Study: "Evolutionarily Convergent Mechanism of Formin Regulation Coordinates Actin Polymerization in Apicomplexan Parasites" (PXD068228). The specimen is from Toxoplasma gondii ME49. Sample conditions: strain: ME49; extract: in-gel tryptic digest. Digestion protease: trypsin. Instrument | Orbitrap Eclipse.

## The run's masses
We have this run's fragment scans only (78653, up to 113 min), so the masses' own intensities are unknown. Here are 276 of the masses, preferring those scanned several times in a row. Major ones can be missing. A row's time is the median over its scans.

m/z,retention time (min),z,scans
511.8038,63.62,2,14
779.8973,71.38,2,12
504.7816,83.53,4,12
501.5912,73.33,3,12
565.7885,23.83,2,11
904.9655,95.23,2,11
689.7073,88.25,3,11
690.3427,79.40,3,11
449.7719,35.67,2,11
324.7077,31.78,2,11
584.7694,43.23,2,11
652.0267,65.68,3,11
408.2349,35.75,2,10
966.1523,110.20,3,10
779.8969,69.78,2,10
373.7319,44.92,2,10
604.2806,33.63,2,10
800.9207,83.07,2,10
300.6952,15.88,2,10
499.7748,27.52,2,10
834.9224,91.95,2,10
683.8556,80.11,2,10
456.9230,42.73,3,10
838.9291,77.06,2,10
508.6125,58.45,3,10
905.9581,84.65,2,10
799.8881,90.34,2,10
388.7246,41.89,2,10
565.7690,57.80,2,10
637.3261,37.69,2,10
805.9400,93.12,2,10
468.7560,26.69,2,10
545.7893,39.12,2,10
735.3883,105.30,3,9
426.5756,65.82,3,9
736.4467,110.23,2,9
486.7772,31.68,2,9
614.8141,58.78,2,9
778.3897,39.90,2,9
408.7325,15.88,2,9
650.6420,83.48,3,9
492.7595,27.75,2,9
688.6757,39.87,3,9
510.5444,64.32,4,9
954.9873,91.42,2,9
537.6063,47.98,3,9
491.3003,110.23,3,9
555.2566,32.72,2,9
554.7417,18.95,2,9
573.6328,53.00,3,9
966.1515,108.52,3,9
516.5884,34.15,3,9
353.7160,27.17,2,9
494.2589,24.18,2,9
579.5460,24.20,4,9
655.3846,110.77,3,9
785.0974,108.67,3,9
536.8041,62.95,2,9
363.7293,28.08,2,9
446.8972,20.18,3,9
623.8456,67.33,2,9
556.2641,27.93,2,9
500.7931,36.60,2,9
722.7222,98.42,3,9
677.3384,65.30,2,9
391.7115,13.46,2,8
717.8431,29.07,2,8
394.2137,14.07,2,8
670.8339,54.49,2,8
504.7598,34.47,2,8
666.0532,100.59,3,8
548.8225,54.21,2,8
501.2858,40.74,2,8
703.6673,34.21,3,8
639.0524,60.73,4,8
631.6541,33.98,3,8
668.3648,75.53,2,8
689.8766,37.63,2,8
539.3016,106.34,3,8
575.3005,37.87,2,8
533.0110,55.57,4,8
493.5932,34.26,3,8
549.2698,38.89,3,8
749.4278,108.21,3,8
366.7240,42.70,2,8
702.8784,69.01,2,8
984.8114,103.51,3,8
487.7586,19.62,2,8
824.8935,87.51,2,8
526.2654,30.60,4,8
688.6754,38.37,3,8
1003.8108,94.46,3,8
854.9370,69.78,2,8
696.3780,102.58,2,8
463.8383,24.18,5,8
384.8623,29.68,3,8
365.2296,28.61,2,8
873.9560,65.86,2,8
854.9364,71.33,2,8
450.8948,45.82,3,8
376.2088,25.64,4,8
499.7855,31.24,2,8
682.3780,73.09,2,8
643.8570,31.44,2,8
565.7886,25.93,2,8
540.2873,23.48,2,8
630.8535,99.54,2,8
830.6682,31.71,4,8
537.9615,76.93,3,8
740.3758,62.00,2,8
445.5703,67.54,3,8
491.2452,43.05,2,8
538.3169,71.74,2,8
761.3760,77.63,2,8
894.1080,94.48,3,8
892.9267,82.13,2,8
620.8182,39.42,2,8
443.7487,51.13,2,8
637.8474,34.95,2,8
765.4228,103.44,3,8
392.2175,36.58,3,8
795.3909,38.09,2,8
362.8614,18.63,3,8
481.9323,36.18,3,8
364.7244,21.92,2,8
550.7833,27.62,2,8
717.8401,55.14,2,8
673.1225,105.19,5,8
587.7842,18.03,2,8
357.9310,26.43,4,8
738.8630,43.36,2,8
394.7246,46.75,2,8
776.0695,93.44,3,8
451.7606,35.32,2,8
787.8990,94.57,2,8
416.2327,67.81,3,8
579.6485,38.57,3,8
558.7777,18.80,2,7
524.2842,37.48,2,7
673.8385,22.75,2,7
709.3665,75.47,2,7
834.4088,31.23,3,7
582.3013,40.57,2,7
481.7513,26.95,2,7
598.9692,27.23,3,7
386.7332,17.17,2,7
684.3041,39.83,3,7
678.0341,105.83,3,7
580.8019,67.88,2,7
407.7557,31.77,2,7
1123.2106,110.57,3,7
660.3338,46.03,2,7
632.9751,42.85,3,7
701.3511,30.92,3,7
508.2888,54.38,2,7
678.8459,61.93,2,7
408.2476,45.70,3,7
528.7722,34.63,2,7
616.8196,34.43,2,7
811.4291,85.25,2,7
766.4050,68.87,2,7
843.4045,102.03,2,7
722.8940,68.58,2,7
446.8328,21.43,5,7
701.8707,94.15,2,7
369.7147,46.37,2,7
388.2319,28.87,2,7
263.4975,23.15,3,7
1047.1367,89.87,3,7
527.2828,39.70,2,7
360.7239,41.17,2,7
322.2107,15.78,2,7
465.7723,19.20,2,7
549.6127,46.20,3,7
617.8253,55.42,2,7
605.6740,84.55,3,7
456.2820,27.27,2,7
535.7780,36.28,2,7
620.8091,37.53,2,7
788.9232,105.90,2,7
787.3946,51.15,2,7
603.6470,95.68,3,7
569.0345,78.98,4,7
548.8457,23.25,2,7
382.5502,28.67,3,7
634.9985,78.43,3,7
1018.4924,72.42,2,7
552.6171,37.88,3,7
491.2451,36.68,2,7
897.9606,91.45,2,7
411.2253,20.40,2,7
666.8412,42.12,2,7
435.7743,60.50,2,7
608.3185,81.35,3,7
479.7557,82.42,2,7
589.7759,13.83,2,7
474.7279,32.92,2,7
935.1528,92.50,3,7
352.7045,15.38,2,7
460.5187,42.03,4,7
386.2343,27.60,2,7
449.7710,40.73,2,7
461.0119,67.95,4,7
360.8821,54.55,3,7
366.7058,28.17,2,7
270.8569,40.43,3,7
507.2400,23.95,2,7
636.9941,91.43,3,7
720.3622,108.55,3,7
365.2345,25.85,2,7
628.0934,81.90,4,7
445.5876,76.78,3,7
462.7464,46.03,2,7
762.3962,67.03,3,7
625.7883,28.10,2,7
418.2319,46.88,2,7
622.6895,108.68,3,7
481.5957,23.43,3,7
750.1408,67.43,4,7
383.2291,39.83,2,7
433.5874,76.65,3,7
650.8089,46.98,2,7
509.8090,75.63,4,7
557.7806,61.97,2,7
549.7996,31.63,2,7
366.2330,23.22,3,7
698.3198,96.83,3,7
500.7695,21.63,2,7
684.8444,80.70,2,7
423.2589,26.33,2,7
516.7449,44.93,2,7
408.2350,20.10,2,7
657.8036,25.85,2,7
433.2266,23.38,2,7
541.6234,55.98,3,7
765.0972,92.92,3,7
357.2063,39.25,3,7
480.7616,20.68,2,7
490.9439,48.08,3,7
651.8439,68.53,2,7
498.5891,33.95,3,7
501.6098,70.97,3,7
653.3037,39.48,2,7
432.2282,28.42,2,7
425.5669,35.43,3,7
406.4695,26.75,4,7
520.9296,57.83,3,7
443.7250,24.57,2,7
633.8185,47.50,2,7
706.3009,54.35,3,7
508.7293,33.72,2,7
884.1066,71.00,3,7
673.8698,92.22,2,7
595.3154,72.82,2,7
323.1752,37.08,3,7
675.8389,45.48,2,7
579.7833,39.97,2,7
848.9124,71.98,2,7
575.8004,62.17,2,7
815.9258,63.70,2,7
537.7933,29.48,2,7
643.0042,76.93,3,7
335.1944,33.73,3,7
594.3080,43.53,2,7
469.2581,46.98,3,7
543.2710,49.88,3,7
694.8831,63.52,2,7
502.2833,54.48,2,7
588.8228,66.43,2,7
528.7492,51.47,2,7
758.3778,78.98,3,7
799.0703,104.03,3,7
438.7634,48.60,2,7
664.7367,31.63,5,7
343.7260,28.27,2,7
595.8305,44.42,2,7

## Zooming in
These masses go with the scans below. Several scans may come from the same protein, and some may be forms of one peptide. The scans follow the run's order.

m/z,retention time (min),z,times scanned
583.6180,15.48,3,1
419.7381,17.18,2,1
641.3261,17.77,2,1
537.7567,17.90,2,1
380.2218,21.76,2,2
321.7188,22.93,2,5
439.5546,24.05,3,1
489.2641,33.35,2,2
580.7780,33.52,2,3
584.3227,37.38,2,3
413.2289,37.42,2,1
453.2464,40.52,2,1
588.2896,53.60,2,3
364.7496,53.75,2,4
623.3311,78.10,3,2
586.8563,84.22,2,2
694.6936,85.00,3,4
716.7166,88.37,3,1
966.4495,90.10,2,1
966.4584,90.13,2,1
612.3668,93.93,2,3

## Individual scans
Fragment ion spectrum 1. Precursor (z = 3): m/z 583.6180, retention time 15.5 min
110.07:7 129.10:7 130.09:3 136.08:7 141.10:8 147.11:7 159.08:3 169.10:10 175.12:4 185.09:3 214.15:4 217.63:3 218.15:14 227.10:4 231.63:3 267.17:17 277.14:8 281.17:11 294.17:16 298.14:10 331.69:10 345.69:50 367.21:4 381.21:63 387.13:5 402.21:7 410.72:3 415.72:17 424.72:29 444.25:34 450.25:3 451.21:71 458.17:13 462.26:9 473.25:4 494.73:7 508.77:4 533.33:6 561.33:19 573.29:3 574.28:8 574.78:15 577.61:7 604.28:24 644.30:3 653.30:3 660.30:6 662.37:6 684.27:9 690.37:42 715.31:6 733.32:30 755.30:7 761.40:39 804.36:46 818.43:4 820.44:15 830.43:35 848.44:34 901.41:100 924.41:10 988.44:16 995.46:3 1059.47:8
Identified fragments: 147.11: y1; 218.15: y2; 444.25: y4; 604.28: y5; 733.32: y6; 804.36: y7; 901.41: y8; 451.21: y8 2+; 988.44: y9; 494.73: y9 2+; 1059.47: y10; 644.30: y12 2+; 294.17: b2; 462.26: b4; 231.63: b4 2+; 561.33: b5; 281.17: b5 2+; 690.37: b6; 345.69: b6 2+; 761.40: b7; 381.21: b7 2+; 848.44: b8; 424.72: b8 2+; 473.25: b9 2+; 508.77: b10 2+; 573.29: b11 2+; 653.30: b12 2+; 129.10: y1-H2O; 130.09: y1-NH3; 715.31: y6-H2O; 277.14: b2-NH3; 830.43: b8-H2O; 415.72: b8-H2O 2+; 533.33: a5; 662.37: a6; 820.44: a8; 577.61: precursor-H2O 3+; 141.10: internal-PA-CO; 159.08: internal-AS; 169.10: internal-PA; 185.09: internal-SP; 227.10: internal-PE; 298.14: internal-PAE; 387.13: internal-EC[Carbamidomethyl]P; 458.17: internal-PAEC[Carbamidomethyl]; 684.27: internal-PAEC[Carbamidomethyl]PE; 110.07: imm H
Best candidate: HRPAVEASPAEC[Carbamidomethyl]PEAK
Match probability: 99%
Next best: n/a
Protein: GPI transamidase subunit PIG-U protein (TGME49_275568, S8GAP4)

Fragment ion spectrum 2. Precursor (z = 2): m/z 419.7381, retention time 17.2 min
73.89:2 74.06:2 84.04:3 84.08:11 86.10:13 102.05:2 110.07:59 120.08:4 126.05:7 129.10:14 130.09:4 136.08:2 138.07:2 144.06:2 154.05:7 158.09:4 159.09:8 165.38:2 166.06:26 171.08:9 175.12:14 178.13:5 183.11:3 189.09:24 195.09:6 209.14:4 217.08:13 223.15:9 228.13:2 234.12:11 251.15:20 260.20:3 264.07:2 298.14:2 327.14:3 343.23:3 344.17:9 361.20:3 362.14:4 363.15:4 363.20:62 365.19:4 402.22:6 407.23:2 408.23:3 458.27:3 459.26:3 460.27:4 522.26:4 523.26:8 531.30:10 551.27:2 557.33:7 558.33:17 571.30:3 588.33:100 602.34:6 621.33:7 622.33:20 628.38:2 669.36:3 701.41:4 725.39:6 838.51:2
Identified fragments: 175.12: y1; 361.20: y2; 460.27: y3; 531.30: y4; 588.33: y5; 725.39: y6; 363.20: y6 2+; 251.15: b2; 158.09: y1-NH3; 344.17: y2-NH3; 571.30: y5-NH3; 223.15: a2; 195.09: internal-HG; 228.13: internal-GAV; 365.19: internal-HGAV; 86.10: imm L/I; 110.07: imm H; 159.09: imm W
Best candidate: IHGAVWR
Match probability: 99%
Next best: n/a
Protein: Microprotein domain-containing protein (TGME49_208440, A0A125YPQ5)

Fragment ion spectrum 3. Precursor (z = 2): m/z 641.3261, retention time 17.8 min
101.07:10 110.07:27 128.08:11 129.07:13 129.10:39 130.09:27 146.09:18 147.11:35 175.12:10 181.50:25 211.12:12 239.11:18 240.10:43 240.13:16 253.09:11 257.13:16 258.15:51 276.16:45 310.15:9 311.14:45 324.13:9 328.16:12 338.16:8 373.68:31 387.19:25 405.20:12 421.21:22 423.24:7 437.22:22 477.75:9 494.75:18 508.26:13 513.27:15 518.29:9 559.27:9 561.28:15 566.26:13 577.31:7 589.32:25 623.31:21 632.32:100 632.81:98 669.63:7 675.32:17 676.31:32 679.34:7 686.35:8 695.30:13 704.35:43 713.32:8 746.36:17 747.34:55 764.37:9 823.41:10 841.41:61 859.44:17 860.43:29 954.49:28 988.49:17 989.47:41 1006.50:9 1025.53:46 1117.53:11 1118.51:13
Identified fragments: 147.11: y1; 276.16: y2; 405.20: y3; 518.29: y4; 589.32: y5; 704.35: y6; 841.41: y7; 421.21: y7 2+; 954.49: y8; 477.75: y8 2+; 1025.53: y9; 513.27: y9 2+; 257.13: b2; 328.16: b3; 764.37: b7; 1006.50: b9; 129.10: y1-H2O; 130.09: y1-NH3; 258.15: y2-H2O; 387.19: y3-H2O; 823.41: y7-H2O; 239.11: b2-H2O; 240.10: b2-NH3; 310.15: b3-H2O; 311.14: b3-NH3; 423.24: b4-H2O; 561.28: b5-NH3; 675.32: b6-H2O; 676.31: b6-NH3; 338.16: b6-H2O 2+; 746.36: b7-H2O; 747.34: b7-NH3; 373.68: b7-H2O 2+; 859.44: b8-H2O; 860.43: b8-NH3; 988.49: b9-H2O; 989.47: b9-NH3; 494.75: b9-H2O 2+; 1117.53: b10-H2O; 1118.51: b10-NH3; 559.27: b10-H2O 2+; 101.07: a1; 632.32: precursor-H2O 2+; 632.81: precursor-NH3 2+; 253.09: internal-HD; 324.13: internal-HDA; 437.22: internal-ALHD; 110.07: imm H
Best candidate: QQALHDAIEEK
Match probability: 99%
Next best: n/a
Protein: glycine--tRNA ligase (TGME49_256990, S8GBM3)

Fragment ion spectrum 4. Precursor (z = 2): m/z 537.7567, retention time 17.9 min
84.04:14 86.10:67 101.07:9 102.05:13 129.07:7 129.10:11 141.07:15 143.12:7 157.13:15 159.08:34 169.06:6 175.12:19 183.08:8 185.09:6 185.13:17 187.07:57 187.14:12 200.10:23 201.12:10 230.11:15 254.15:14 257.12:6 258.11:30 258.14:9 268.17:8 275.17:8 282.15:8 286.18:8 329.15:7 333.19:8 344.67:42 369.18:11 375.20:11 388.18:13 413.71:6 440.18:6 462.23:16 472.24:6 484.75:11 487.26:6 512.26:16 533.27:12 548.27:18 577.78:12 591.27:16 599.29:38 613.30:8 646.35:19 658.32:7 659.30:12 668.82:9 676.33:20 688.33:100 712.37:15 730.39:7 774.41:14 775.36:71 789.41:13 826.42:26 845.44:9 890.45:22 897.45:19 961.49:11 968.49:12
Identified fragments: 175.12: y1; 333.19: y3; 462.23: y4; 591.27: y5; 688.33: y6; 344.67: y6 2+; 775.36: y7; 388.18: y7 2+; 187.07: b2; 169.06: b2-H2O; 282.15: b3-H2O; 369.18: b4-H2O; 102.05: a1; 159.08: a2; 185.09: internal-SP; 201.12: internal-IS; 258.14: internal-GIS; 84.04: imm E-H2O; 86.10: imm L/I
Best candidate: EGISPEEASR
Match probability: 99%
Next best: n/a
Protein: glycine--tRNA ligase (TGME49_256990, S8GBM3)
Probable co-eluting peptide: GEAQAGEAANLSHAER, charge 3, m/z 537.59; its peaks: 258.11: b3; 375.20: y3; 512.26: y4; 599.29: y5; 712.37: y6; 826.42: y7; 897.45: y8; 968.49: y9

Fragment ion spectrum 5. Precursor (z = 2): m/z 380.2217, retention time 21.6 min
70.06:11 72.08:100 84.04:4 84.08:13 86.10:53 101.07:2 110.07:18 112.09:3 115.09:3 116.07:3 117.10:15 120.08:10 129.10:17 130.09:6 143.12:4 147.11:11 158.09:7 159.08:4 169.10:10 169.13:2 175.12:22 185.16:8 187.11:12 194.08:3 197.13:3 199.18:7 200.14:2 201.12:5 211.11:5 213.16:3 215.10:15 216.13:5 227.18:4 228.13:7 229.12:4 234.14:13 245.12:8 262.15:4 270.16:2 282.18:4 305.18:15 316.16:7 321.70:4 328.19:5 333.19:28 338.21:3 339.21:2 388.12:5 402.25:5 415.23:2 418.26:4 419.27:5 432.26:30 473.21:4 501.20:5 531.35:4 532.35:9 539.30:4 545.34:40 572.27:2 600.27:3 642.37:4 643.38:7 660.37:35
Identified fragments: 175.12: y1; 262.15: y2; 333.19: y3; 432.26: y4; 545.34: y5; 660.37: y6; 215.10: b2; 328.19: b3; 158.09: y1-NH3; 245.12: y2-NH3; 316.16: y3-NH3; 415.23: y4-NH3; 187.11: a2; 159.08: internal-AS; 185.16: internal-LV-CO; 201.12: internal-DL-CO; 213.16: internal-LV; 229.12: internal-DL; 72.08: imm V; 86.10: imm L/I; 112.09: imm R-NH3
Best candidate: VDLVASR
Match probability: 99%
Next best: n/a
Protein: glycine--tRNA ligase (TGME49_256990, S8GBM3)

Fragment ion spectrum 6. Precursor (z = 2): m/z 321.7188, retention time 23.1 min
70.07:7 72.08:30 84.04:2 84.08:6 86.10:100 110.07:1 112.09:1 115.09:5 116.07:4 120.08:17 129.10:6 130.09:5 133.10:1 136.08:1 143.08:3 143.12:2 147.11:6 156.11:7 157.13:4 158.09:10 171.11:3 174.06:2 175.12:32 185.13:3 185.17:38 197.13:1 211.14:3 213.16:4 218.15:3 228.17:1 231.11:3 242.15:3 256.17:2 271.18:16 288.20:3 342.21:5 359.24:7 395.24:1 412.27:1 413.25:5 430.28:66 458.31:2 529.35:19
Identified fragments: none
Best candidate: unassigned

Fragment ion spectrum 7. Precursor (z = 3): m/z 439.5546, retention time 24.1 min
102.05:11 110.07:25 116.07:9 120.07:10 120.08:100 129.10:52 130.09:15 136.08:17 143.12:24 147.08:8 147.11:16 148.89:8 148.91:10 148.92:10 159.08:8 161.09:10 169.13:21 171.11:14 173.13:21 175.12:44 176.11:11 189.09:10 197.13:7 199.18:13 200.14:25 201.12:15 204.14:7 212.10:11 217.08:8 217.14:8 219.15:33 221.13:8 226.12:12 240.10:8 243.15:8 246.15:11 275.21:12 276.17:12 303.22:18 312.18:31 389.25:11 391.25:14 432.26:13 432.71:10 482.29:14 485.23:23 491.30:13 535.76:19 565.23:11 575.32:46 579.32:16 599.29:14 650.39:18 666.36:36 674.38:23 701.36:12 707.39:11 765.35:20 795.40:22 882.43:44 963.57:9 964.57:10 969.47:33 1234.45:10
Identified fragments: 175.12: y1; 303.22: y2; 432.26: y3; 579.32: y4; 666.36: y5; 795.40: y6; 882.43: y7; 969.47: y8; 485.23: y8 2+; 535.76: y9 2+; 432.71: y7-H2O 2+; 219.15: a2; 102.05: imm E; 120.08: imm F
Best candidate: VFTSSESFEKR
Match probability: 99%
Next best: n/a
Protein: GPI transamidase subunit PIG-U protein (TGME49_275568, S8GAP4)

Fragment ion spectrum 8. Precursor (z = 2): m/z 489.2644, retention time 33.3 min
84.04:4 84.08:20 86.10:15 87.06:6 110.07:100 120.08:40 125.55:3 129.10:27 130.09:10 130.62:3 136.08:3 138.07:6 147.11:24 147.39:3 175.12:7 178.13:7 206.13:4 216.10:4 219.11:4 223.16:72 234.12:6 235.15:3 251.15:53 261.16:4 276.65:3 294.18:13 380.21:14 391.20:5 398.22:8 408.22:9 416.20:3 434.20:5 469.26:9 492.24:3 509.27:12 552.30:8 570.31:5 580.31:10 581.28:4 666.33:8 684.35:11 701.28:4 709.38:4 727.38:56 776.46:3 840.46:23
Identified fragments: 147.11: y1; 294.18: y2; 408.22: y3; 509.27: y4; 580.31: y5; 727.38: y6; 840.46: y7; 251.15: b2; 398.22: b3; 469.26: b4; 570.31: b5; 684.35: b6; 129.10: y1-H2O; 130.09: y1-NH3; 391.20: y3-NH3; 380.21: b3-H2O; 552.30: b5-H2O; 276.65: b5-H2O 2+; 666.33: b6-H2O; 223.16: a2; 216.10: internal-TN; 219.11: internal-FA; 261.16: internal-LF; 434.20: internal-FATN; 84.08: imm K-NH3; 86.10: imm L/I; 87.06: imm N; 110.07: imm H; 120.08: imm F
Best candidate: HLFATNFK
Match probability: 99%
Next best: n/a
Protein: Microprotein domain-containing protein (TGME49_208440, A0A125YPQ5)

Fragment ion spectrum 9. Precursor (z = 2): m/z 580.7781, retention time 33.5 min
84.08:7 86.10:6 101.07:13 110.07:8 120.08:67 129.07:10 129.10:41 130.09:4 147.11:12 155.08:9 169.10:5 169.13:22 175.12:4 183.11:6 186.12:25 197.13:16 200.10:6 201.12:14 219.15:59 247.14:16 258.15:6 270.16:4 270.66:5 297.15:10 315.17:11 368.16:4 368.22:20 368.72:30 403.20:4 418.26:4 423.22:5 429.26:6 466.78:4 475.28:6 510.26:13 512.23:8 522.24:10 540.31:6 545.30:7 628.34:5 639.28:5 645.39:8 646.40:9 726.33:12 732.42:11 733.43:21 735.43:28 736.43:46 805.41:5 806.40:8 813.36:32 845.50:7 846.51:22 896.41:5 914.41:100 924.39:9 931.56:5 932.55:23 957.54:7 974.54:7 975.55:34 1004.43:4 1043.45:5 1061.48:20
Compared with scan 7, the neutral mass is about 156.10 Da lighter. Moved by the same mass: scan 7's y2 to 147.11 (y1 here), y4 to 423.22 (y3 here), y5 to 510.26 (y4 here), y7 to 726.33 (y6 here), y8 to 813.36 (y7 here).
Identified fragments: 147.11: y1; 423.22: y3; 510.26: y4; 726.33: y6; 813.36: y7; 914.41: y8; 1061.48: y9; 247.14: b2; 129.10: y1-H2O; 130.09: y1-NH3; 258.15: y2-H2O; 522.24: y9-H2O 2+; 219.15: a2; 84.08: imm K-NH3; 120.08: imm F
Best candidate: VFTSSESFEK
Match probability: 99%
Next best: n/a
Protein: GPI transamidase subunit PIG-U protein (TGME49_275568, S8GAP4)

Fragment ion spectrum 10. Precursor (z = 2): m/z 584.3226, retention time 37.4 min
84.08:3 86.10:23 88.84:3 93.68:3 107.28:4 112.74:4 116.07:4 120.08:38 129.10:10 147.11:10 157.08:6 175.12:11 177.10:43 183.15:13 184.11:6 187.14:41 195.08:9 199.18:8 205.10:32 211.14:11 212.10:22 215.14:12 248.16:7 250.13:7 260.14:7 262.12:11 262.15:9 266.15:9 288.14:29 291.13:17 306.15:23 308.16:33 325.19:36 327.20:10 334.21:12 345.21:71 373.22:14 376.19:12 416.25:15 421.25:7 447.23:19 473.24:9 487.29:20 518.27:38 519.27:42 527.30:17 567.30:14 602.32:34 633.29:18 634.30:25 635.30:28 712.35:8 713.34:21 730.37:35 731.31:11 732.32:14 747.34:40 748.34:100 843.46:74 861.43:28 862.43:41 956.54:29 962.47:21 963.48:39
Identified fragments: 147.11: y1; 248.16: y2; 345.21: y3; 416.25: y4; 487.29: y5; 602.32: y6; 730.37: y7; 843.46: y8; 956.54: y9; 527.30: y10 2+; 212.10: b2; 325.19: b3; 129.10: y1-H2O; 327.20: y3-H2O; 713.34: y7-NH3; 195.08: b2-NH3; 308.16: b3-NH3; 421.25: b4-NH3; 184.11: a2; 84.08: imm K-NH3; 86.10: imm L/I
Best candidate: NPLLQDAAPTK
Match probability: 99%
Next best: n/a
Protein: Microprotein domain-containing protein (TGME49_208440, A0A125YPQ5)

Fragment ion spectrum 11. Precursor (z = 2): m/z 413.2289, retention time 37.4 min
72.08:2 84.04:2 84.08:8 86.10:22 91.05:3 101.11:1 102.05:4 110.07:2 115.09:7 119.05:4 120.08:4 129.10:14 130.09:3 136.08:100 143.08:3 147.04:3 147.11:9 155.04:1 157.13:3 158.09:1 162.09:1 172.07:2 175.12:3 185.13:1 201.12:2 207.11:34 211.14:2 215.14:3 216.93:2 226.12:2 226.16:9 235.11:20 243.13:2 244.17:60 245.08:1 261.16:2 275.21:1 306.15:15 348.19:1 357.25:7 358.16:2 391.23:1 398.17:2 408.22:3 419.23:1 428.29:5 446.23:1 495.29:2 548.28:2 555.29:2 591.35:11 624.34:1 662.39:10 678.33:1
Identified fragments: 147.11: y1; 244.17: y2; 357.25: y3; 428.29: y4; 591.35: y5; 662.39: y6; 235.11: b2; 398.17: b3; 129.10: y1-H2O; 130.09: y1-NH3; 226.16: y2-H2O; 207.11: a2; 157.13: internal-AL-CO; 185.13: internal-AL; 211.14: internal-LP; 306.15: internal-AYA; 348.19: internal-YAL; 419.23: internal-AYAL; 84.08: imm K-NH3; 86.10: imm L/I; 101.11: imm K; 136.08: imm Y
Best candidate: YAYALPK
Match probability: 99%
Next best: n/a
Protein: Microprotein domain-containing protein (TGME49_208440, A0A125YPQ5)

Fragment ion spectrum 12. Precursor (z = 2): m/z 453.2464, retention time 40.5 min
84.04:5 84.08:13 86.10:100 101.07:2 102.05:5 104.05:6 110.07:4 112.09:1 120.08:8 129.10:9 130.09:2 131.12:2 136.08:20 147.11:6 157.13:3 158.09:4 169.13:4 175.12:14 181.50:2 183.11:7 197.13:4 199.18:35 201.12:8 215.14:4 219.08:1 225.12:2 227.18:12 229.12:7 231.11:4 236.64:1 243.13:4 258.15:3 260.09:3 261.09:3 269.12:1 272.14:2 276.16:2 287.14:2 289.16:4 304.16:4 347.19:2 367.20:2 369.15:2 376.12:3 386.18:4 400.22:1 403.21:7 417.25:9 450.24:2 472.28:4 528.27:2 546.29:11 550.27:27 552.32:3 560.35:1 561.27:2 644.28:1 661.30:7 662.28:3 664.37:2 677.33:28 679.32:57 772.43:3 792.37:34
Identified fragments: 175.12: y1; 289.16: y3; 403.21: y4; 550.27: y5; 679.32: y6; 227.18: b2; 158.09: y1-NH3; 272.14: y3-NH3; 386.18: y4-NH3; 661.30: y6-H2O; 662.28: y6-NH3; 199.18: a2; 215.14: internal-LE-CO; 225.12: internal-LE-H2O; 243.13: internal-LE; 84.04: imm E-H2O; 86.10: imm L/I; 102.05: imm E; 112.09: imm R-NH3; 120.08: imm F
Best candidate: LLEFNGGR
Match probability: 99%
Next best: n/a
Protein: glycine--tRNA ligase (TGME49_256990, S8GBM3)

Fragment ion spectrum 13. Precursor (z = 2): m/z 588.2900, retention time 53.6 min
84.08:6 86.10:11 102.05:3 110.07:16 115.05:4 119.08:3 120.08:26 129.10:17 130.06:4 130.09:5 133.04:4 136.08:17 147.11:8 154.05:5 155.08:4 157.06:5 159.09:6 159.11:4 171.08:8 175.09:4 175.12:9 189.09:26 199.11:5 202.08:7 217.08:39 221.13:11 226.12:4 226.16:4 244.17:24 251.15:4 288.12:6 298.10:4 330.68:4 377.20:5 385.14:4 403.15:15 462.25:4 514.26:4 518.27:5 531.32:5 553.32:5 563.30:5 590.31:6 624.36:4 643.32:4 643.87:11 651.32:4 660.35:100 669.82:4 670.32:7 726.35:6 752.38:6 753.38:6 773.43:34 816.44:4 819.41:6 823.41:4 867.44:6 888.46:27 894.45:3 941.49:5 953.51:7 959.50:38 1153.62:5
Identified fragments: 175.12: y1; 462.25: y3; 563.30: y4; 660.35: y5; 330.68: y5 2+; 773.43: y6; 888.46: y7; 959.50: y8; 217.08: b2; 288.12: b3; 403.15: b4; 643.32: y5-NH3; 941.49: y8-H2O; 385.14: b4-H2O; 189.09: a2; 199.11: internal-PT; 86.10: imm L/I; 102.05: imm E; 159.09: imm W
Best candidate: SEADLPTWTR
Match probability: 99%
Next best: n/a
Protein: GPI transamidase subunit PIG-U protein (TGME49_275568, S8GAP4)
Probable co-eluting peptide: RVDFAYAALC[Carbamidomethyl]PRPVDEKDPK, charge 4, m/z 587.55; its peaks: 147.11: y1; 244.17: y2; 518.27: b4; 752.38: b6; 823.41: b7; 894.45: b8

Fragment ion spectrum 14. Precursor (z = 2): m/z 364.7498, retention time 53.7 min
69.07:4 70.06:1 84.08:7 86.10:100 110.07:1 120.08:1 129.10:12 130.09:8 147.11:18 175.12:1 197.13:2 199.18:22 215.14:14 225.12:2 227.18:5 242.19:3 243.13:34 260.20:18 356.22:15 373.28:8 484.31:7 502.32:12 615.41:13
Identified fragments: none
Best candidate: unknown

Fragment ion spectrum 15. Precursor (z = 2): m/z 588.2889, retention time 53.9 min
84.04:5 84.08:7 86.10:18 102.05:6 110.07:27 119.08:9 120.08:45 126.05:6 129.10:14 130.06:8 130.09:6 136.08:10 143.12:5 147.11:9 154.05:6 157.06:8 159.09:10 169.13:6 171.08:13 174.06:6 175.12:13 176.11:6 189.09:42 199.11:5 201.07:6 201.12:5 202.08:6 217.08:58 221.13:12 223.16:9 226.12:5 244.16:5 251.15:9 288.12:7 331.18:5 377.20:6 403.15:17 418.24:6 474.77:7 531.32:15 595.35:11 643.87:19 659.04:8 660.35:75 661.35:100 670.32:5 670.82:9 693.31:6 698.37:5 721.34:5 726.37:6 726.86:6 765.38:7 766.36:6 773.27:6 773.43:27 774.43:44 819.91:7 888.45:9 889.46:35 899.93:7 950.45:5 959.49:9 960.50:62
Same precursor as scan 13 and at about the same time. Shared peaks include scan 13's b2, b3, b4, y1, y5, y6, y7 and y8.
Identified fragments: 175.12: y1; 660.35: y5; 773.43: y6; 888.45: y7; 959.49: y8; 217.08: b2; 288.12: b3; 403.15: b4; 189.09: a2; 84.04: imm E-H2O; 86.10: imm L/I; 102.05: imm E; 159.09: imm W
Best candidate: SEADLPTWTR
Match probability: 99%
Next best: n/a
Protein: GPI transamidase subunit PIG-U protein (TGME49_275568, S8GAP4)

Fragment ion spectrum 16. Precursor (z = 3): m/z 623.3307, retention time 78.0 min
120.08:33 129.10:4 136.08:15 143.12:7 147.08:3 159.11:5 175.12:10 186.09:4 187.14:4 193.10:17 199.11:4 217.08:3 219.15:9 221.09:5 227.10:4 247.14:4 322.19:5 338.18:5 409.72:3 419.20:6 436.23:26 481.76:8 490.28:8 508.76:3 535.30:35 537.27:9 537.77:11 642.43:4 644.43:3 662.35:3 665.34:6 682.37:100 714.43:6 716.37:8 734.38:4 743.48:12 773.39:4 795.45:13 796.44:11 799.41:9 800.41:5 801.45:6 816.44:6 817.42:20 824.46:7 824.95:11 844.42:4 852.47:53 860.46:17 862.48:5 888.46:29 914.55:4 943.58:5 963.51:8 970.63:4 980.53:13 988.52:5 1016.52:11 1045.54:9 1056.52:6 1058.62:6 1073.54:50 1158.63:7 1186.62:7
Identified fragments: 175.12: y1; 322.19: y2; 436.23: y3; 535.30: y4; 682.37: y5; 795.45: y6; 852.47: y7; 980.53: y8; 824.46: y14 2+; 221.09: b2; 490.28: b4; 716.37: b6; 817.42: b7; 888.46: b8; 1016.52: b9; 508.76: b9 2+; 1073.54: b10; 537.27: b10 2+; 1186.62: b11; 419.20: y3-NH3; 665.34: y5-NH3; 963.51: y8-NH3; 799.41: b7-H2O; 1056.52: b10-NH3; 193.10: a2; 860.46: a8; 988.52: a9; 1045.54: a10; 1158.63: a11; 186.09: internal-QG; 199.11: internal-PE-CO; 219.15: internal-FV-CO; 227.10: internal-PE; 247.14: internal-FV; 120.08: imm F; 136.08: imm Y; 537.77: b10 2+ isotope; 824.95: y14 2+ isotope
Best candidate: GYLRPETAQGIFVNFR
Match probability: 99%
Next best: n/a
Protein: glycine--tRNA ligase (TGME49_256990, S8GBM3)

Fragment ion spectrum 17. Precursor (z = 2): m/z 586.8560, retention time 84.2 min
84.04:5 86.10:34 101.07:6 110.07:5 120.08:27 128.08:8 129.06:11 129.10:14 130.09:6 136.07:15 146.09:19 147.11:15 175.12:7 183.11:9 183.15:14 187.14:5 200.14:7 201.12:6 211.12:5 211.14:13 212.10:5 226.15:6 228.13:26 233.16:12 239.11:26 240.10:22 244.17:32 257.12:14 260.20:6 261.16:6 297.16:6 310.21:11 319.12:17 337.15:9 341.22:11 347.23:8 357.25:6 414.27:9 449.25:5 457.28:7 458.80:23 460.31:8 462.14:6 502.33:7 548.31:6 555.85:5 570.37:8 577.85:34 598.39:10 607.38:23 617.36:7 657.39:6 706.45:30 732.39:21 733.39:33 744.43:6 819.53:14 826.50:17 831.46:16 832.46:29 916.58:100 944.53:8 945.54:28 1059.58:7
Identified fragments: 147.11: y1; 260.20: y2; 347.23: y3; 460.31: y4; 607.38: y5; 706.45: y6; 819.53: y7; 916.58: y8; 458.80: y8 2+; 257.12: b2; 129.10: y1-H2O; 130.09: y1-NH3; 239.11: b2-H2O; 240.10: b2-NH3; 337.15: b3-NH3; 449.25: b4-H2O; 548.31: b5-H2O; 101.07: a1; 577.85: precursor-H2O 2+; 183.11: internal-LS-H2O; 183.15: internal-PL-CO; 201.12: internal-LS; 211.14: internal-PL; 233.16: internal-FL-CO; 261.16: internal-FL; 310.21: internal-PLV; 457.28: internal-PLVF; 570.37: internal-PLVFL; 657.39: internal-PLVFLS; 84.04: imm Q-NH3; 86.10: imm L/I; 120.08: imm F
Best candidate: QQPLVFLSLK
Match probability: 99%
Next best: n/a
Protein: GPI transamidase subunit PIG-U protein (TGME49_275568, S8GAP4)
Probable co-eluting peptide: LNLVDDLTLR, charge 2, m/z 586.34; its peaks: 175.12: y1; 228.13: b2; 341.22: b3; 502.33: y4; 617.36: y5; 732.39: y6; 831.46: y7

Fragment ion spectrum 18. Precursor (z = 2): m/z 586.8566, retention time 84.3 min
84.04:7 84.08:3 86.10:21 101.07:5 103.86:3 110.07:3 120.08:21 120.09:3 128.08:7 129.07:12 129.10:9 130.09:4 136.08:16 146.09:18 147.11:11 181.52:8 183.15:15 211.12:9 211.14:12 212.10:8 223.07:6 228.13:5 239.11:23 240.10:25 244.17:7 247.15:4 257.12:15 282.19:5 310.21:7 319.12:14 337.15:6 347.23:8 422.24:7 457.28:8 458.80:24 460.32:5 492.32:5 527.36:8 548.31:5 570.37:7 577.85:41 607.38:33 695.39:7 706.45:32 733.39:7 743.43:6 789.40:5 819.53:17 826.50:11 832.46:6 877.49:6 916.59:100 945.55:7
The same precursor as scan 17 and at about the same time. Shared peaks include scan 17's y1, y3, y4, y5, y6, y7, y8 and y8 2+.
Identified fragments: 147.11: y1; 347.23: y3; 460.32: y4; 607.38: y5; 706.45: y6; 819.53: y7; 916.59: y8; 458.80: y8 2+; 257.12: b2; 129.10: y1-H2O; 130.09: y1-NH3; 239.11: b2-H2O; 240.10: b2-NH3; 337.15: b3-NH3; 695.39: b6-H2O; 101.07: a1; 577.85: precursor-H2O 2+; 183.15: internal-PL-CO; 211.14: internal-PL; 247.15: internal-VF; 310.21: internal-PLV; 457.28: internal-PLVF; 570.37: internal-PLVFL; 84.04: imm Q-NH3; 84.08: imm K-NH3; 86.10: imm L/I; 120.08: imm F
Best candidate: QQPLVFLSLK
Match probability: 99%
Next best: n/a
Protein: GPI transamidase subunit PIG-U protein (TGME49_275568, S8GAP4)

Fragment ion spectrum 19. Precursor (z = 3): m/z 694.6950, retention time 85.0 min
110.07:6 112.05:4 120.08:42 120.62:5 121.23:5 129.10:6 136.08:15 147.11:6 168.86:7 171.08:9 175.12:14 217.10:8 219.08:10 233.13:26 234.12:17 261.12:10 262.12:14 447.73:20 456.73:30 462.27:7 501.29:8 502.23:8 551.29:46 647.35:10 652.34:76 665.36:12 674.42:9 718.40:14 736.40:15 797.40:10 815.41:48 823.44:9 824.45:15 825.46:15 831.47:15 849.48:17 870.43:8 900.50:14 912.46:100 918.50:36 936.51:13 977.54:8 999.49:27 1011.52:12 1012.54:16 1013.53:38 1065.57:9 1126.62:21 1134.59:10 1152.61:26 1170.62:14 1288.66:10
Identified fragments: 175.12: y1; 551.29: y5; 652.34: y6; 815.41: y7; 912.46: y8; 456.73: y8 2+; 999.49: y9; 665.36: b6; 736.40: b7; 849.48: b8; 1170.62: b11; 797.40: y7-H2O; 447.73: y8-H2O 2+; 647.35: b6-H2O; 831.47: b8-H2O; 918.50: b9-H2O; 1065.57: b10-H2O; 1152.61: b11-H2O; 233.13: internal-PY-CO; 261.12: internal-PY; 110.07: imm H; 120.08: imm F; 136.08: imm Y
Best candidate: EALTLHALSFSPYTGGVYR
Match probability: 99%
Next best: n/a
Protein: GPI transamidase subunit PIG-U protein (TGME49_275568, S8GAP4)

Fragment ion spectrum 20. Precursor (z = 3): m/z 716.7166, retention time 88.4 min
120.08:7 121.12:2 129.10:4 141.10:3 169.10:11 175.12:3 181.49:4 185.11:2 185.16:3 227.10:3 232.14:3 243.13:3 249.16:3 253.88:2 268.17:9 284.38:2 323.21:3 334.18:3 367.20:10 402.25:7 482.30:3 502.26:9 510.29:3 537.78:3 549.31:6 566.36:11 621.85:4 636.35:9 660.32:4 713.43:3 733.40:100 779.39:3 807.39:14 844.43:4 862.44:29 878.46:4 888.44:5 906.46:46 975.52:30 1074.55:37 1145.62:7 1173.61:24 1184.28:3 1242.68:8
Identified fragments: 175.12: y1; 232.14: y2; 402.25: y4; 549.31: y5; 636.35: y6; 733.40: y7; 367.20: y7 2+; 862.44: y8; 975.52: y9; 1145.62: y11; 1242.68: y12; 621.85: y12 2+; 660.32: b6; 807.39: b7; 906.46: b8; 502.26: b9 2+; 1074.55: b10; 537.78: b10 2+; 1173.61: b11; 844.43: y8-H2O; 888.44: b8-H2O; 779.39: a7; 878.46: a8; 141.10: internal-PA-CO; 169.10: internal-PA; 227.10: internal-EP; 243.13: internal-IE; 268.17: internal-VPA; 510.29: internal-PAVIE; 120.08: imm F
Best candidate: KVSEESFVPAVIEPSFGIGR
Match probability: 99%
Next best: n/a
Protein: glycine--tRNA ligase (TGME49_256990, S8GBM3)

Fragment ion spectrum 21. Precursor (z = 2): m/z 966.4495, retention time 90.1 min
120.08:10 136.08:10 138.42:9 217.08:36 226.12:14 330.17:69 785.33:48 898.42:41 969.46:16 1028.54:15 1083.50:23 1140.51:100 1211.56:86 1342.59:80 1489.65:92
Identified fragments: 785.33: y6; 898.42: y7; 969.46: y8; 1083.50: y9; 1140.51: y10; 1211.56: y11; 1342.59: y12; 1489.65: y13; 217.08: b2; 330.17: b3; 120.08: imm F; 136.08: imm Y
Best candidate: SELIFMAGNALGYC[Carbamidomethyl]TER
Match probability: 99%
Next best: n/a
Protein: Microprotein domain-containing protein (TGME49_208440, A0A125YPQ5)

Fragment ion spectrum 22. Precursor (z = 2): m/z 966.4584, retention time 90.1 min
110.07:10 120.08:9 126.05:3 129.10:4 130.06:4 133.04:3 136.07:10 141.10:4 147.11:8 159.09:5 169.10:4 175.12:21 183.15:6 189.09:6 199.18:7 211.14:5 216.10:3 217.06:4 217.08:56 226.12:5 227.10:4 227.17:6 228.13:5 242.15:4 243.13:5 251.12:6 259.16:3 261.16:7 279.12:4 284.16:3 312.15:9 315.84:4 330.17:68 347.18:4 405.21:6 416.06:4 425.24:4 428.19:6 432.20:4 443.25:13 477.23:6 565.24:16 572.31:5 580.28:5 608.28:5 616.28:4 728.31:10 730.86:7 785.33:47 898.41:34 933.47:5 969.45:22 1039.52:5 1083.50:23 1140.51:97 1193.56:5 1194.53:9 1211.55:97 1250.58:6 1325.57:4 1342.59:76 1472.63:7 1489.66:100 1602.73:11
The same precursor as scan 21 and at about the same time. Recurring here: that scan's y6, y7, y8, y9, y10, y11, y12 and y13.
Identified fragments: 175.12: y1; 405.21: y3; 565.24: y4; 728.31: y5; 785.33: y6; 898.41: y7; 969.45: y8; 1083.50: y9; 1140.51: y10; 1211.55: y11; 1342.59: y12; 1489.66: y13; 1602.73: y14; 217.08: b2; 330.17: b3; 443.25: b4; 1194.53: y11-NH3; 1325.57: y12-NH3; 1472.63: y13-NH3; 312.15: b3-H2O; 425.24: b4-H2O; 572.31: b5-H2O; 189.09: a2; 199.18: internal-LI-CO; 227.17: internal-LI; 242.15: internal-ALG; 243.13: internal-EL; 251.12: internal-FM-CO; 261.16: internal-IF; 279.12: internal-FM; 120.08: imm F; 133.04: imm C(cam); 136.07: imm Y
Best candidate: SELIFMAGNALGYC[Carbamidomethyl]TER
Match probability: 99%
Next best: n/a
Protein: Microprotein domain-containing protein (TGME49_208440, A0A125YPQ5)

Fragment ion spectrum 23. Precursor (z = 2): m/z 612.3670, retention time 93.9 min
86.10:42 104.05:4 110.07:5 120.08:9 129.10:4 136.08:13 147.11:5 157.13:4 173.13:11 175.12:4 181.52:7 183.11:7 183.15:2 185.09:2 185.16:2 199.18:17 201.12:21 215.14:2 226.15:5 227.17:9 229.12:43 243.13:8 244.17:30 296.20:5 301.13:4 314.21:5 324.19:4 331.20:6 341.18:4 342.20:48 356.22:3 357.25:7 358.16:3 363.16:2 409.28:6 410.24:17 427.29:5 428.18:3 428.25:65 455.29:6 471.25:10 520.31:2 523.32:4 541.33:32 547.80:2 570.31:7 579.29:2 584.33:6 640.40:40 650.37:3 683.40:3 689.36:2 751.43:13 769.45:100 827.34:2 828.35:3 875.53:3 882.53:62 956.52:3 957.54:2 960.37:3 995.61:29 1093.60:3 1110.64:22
Identified fragments: 147.11: y1; 244.17: y2; 331.20: y3; 428.25: y4; 541.33: y5; 640.40: y6; 769.45: y7; 882.53: y8; 995.61: y9; 1110.64: y10; 229.12: b2; 342.20: b3; 455.29: b4; 584.33: b5; 683.40: b6; 129.10: y1-H2O; 226.15: y2-H2O; 410.24: y4-H2O; 523.32: y5-H2O; 751.43: y7-H2O; 324.19: b3-H2O; 875.53: b8-H2O; 201.12: a2; 314.21: a3; 427.29: a4; 185.09: internal-PS; 199.18: internal-LL-CO; 215.14: internal-LE-CO; 227.17: internal-LL; 243.13: internal-LE; 356.22: internal-LLE; 471.25: internal-DLLE; 86.10: imm L/I
Best candidate: LDLLEVLPSPK
Match probability: 99%
Next best: n/a
Protein: GPI transamidase subunit PIG-U protein (TGME49_275568, S8GAP4)

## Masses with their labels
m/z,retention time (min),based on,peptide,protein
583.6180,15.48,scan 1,HRPAVEASPAEC[Carbamidomethyl]PEAK,GPI transamidase subunit PIG-U protein (S8GAP4)
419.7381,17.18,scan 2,IHGAVWR,Microprotein domain-containing protein (A0A125YPQ5)
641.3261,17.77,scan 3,QQALHDAIEEK,glycine--tRNA ligase (S8GBM3)
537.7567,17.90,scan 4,EGISPEEASR,glycine--tRNA ligase (S8GBM3)
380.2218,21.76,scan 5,VDLVASR,glycine--tRNA ligase (S8GBM3)
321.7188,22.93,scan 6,unlabelled,-
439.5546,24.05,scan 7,VFTSSESFEKR,GPI transamidase subunit PIG-U protein (S8GAP4)
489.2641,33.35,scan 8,HLFATNFK,Microprotein domain-containing protein (A0A125YPQ5)
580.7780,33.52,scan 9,VFTSSESFEK,GPI transamidase subunit PIG-U protein (S8GAP4)
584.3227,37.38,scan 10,NPLLQDAAPTK,Microprotein domain-containing protein (A0A125YPQ5)
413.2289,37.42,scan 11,YAYALPK,Microprotein domain-containing protein (A0A125YPQ5)
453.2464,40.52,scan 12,LLEFNGGR,glycine--tRNA ligase (S8GBM3)
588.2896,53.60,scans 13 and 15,SEADLPTWTR,GPI transamidase subunit PIG-U protein (S8GAP4)
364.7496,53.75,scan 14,unlabelled,-
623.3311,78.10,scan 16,GYLRPETAQGIFVNFR,glycine--tRNA ligase (S8GBM3)
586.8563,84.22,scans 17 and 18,QQPLVFLSLK,GPI transamidase subunit PIG-U protein (S8GAP4)
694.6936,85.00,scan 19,EALTLHALSFSPYTGGVYR,GPI transamidase subunit PIG-U protein (S8GAP4)
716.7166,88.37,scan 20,KVSEESFVPAVIEPSFGIGR,glycine--tRNA ligase (S8GBM3)
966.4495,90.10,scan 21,SELIFMAGNALGYC[Carbamidomethyl]TER,Microprotein domain-containing protein (A0A125YPQ5)
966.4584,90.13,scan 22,SELIFMAGNALGYC[Carbamidomethyl]TER,Microprotein domain-containing protein (A0A125YPQ5)
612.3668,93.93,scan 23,LDLLEVLPSPK,GPI transamidase subunit PIG-U protein (S8GAP4)

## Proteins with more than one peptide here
- Scans 1, 7, 9, 13, 15, 17, 18, 19 and 23: 7 peptides of GPI transamidase subunit PIG-U protein (TGME49_275568, S8GAP4). These scans cover residues 10-25, 47-56, 111-139, 321-331 and 534-544 of its 548 residues.
- Scans 2, 8, 10, 11, 21 and 22: 5 peptides of Microprotein domain-containing protein (TGME49_208440, A0A125YPQ5). These scans cover residues 112-128, 157-163, 166-173 and 180-197 of its 205 residues.
- Scans 3, 4, 5, 12, 16 and 20: 6 peptides of glycine--tRNA ligase (TGME49_256990, S8GBM3). These scans cover residues 245-254, 332-347, 349-356, 517-523, 551-561 and 604-623 of its 771 residues.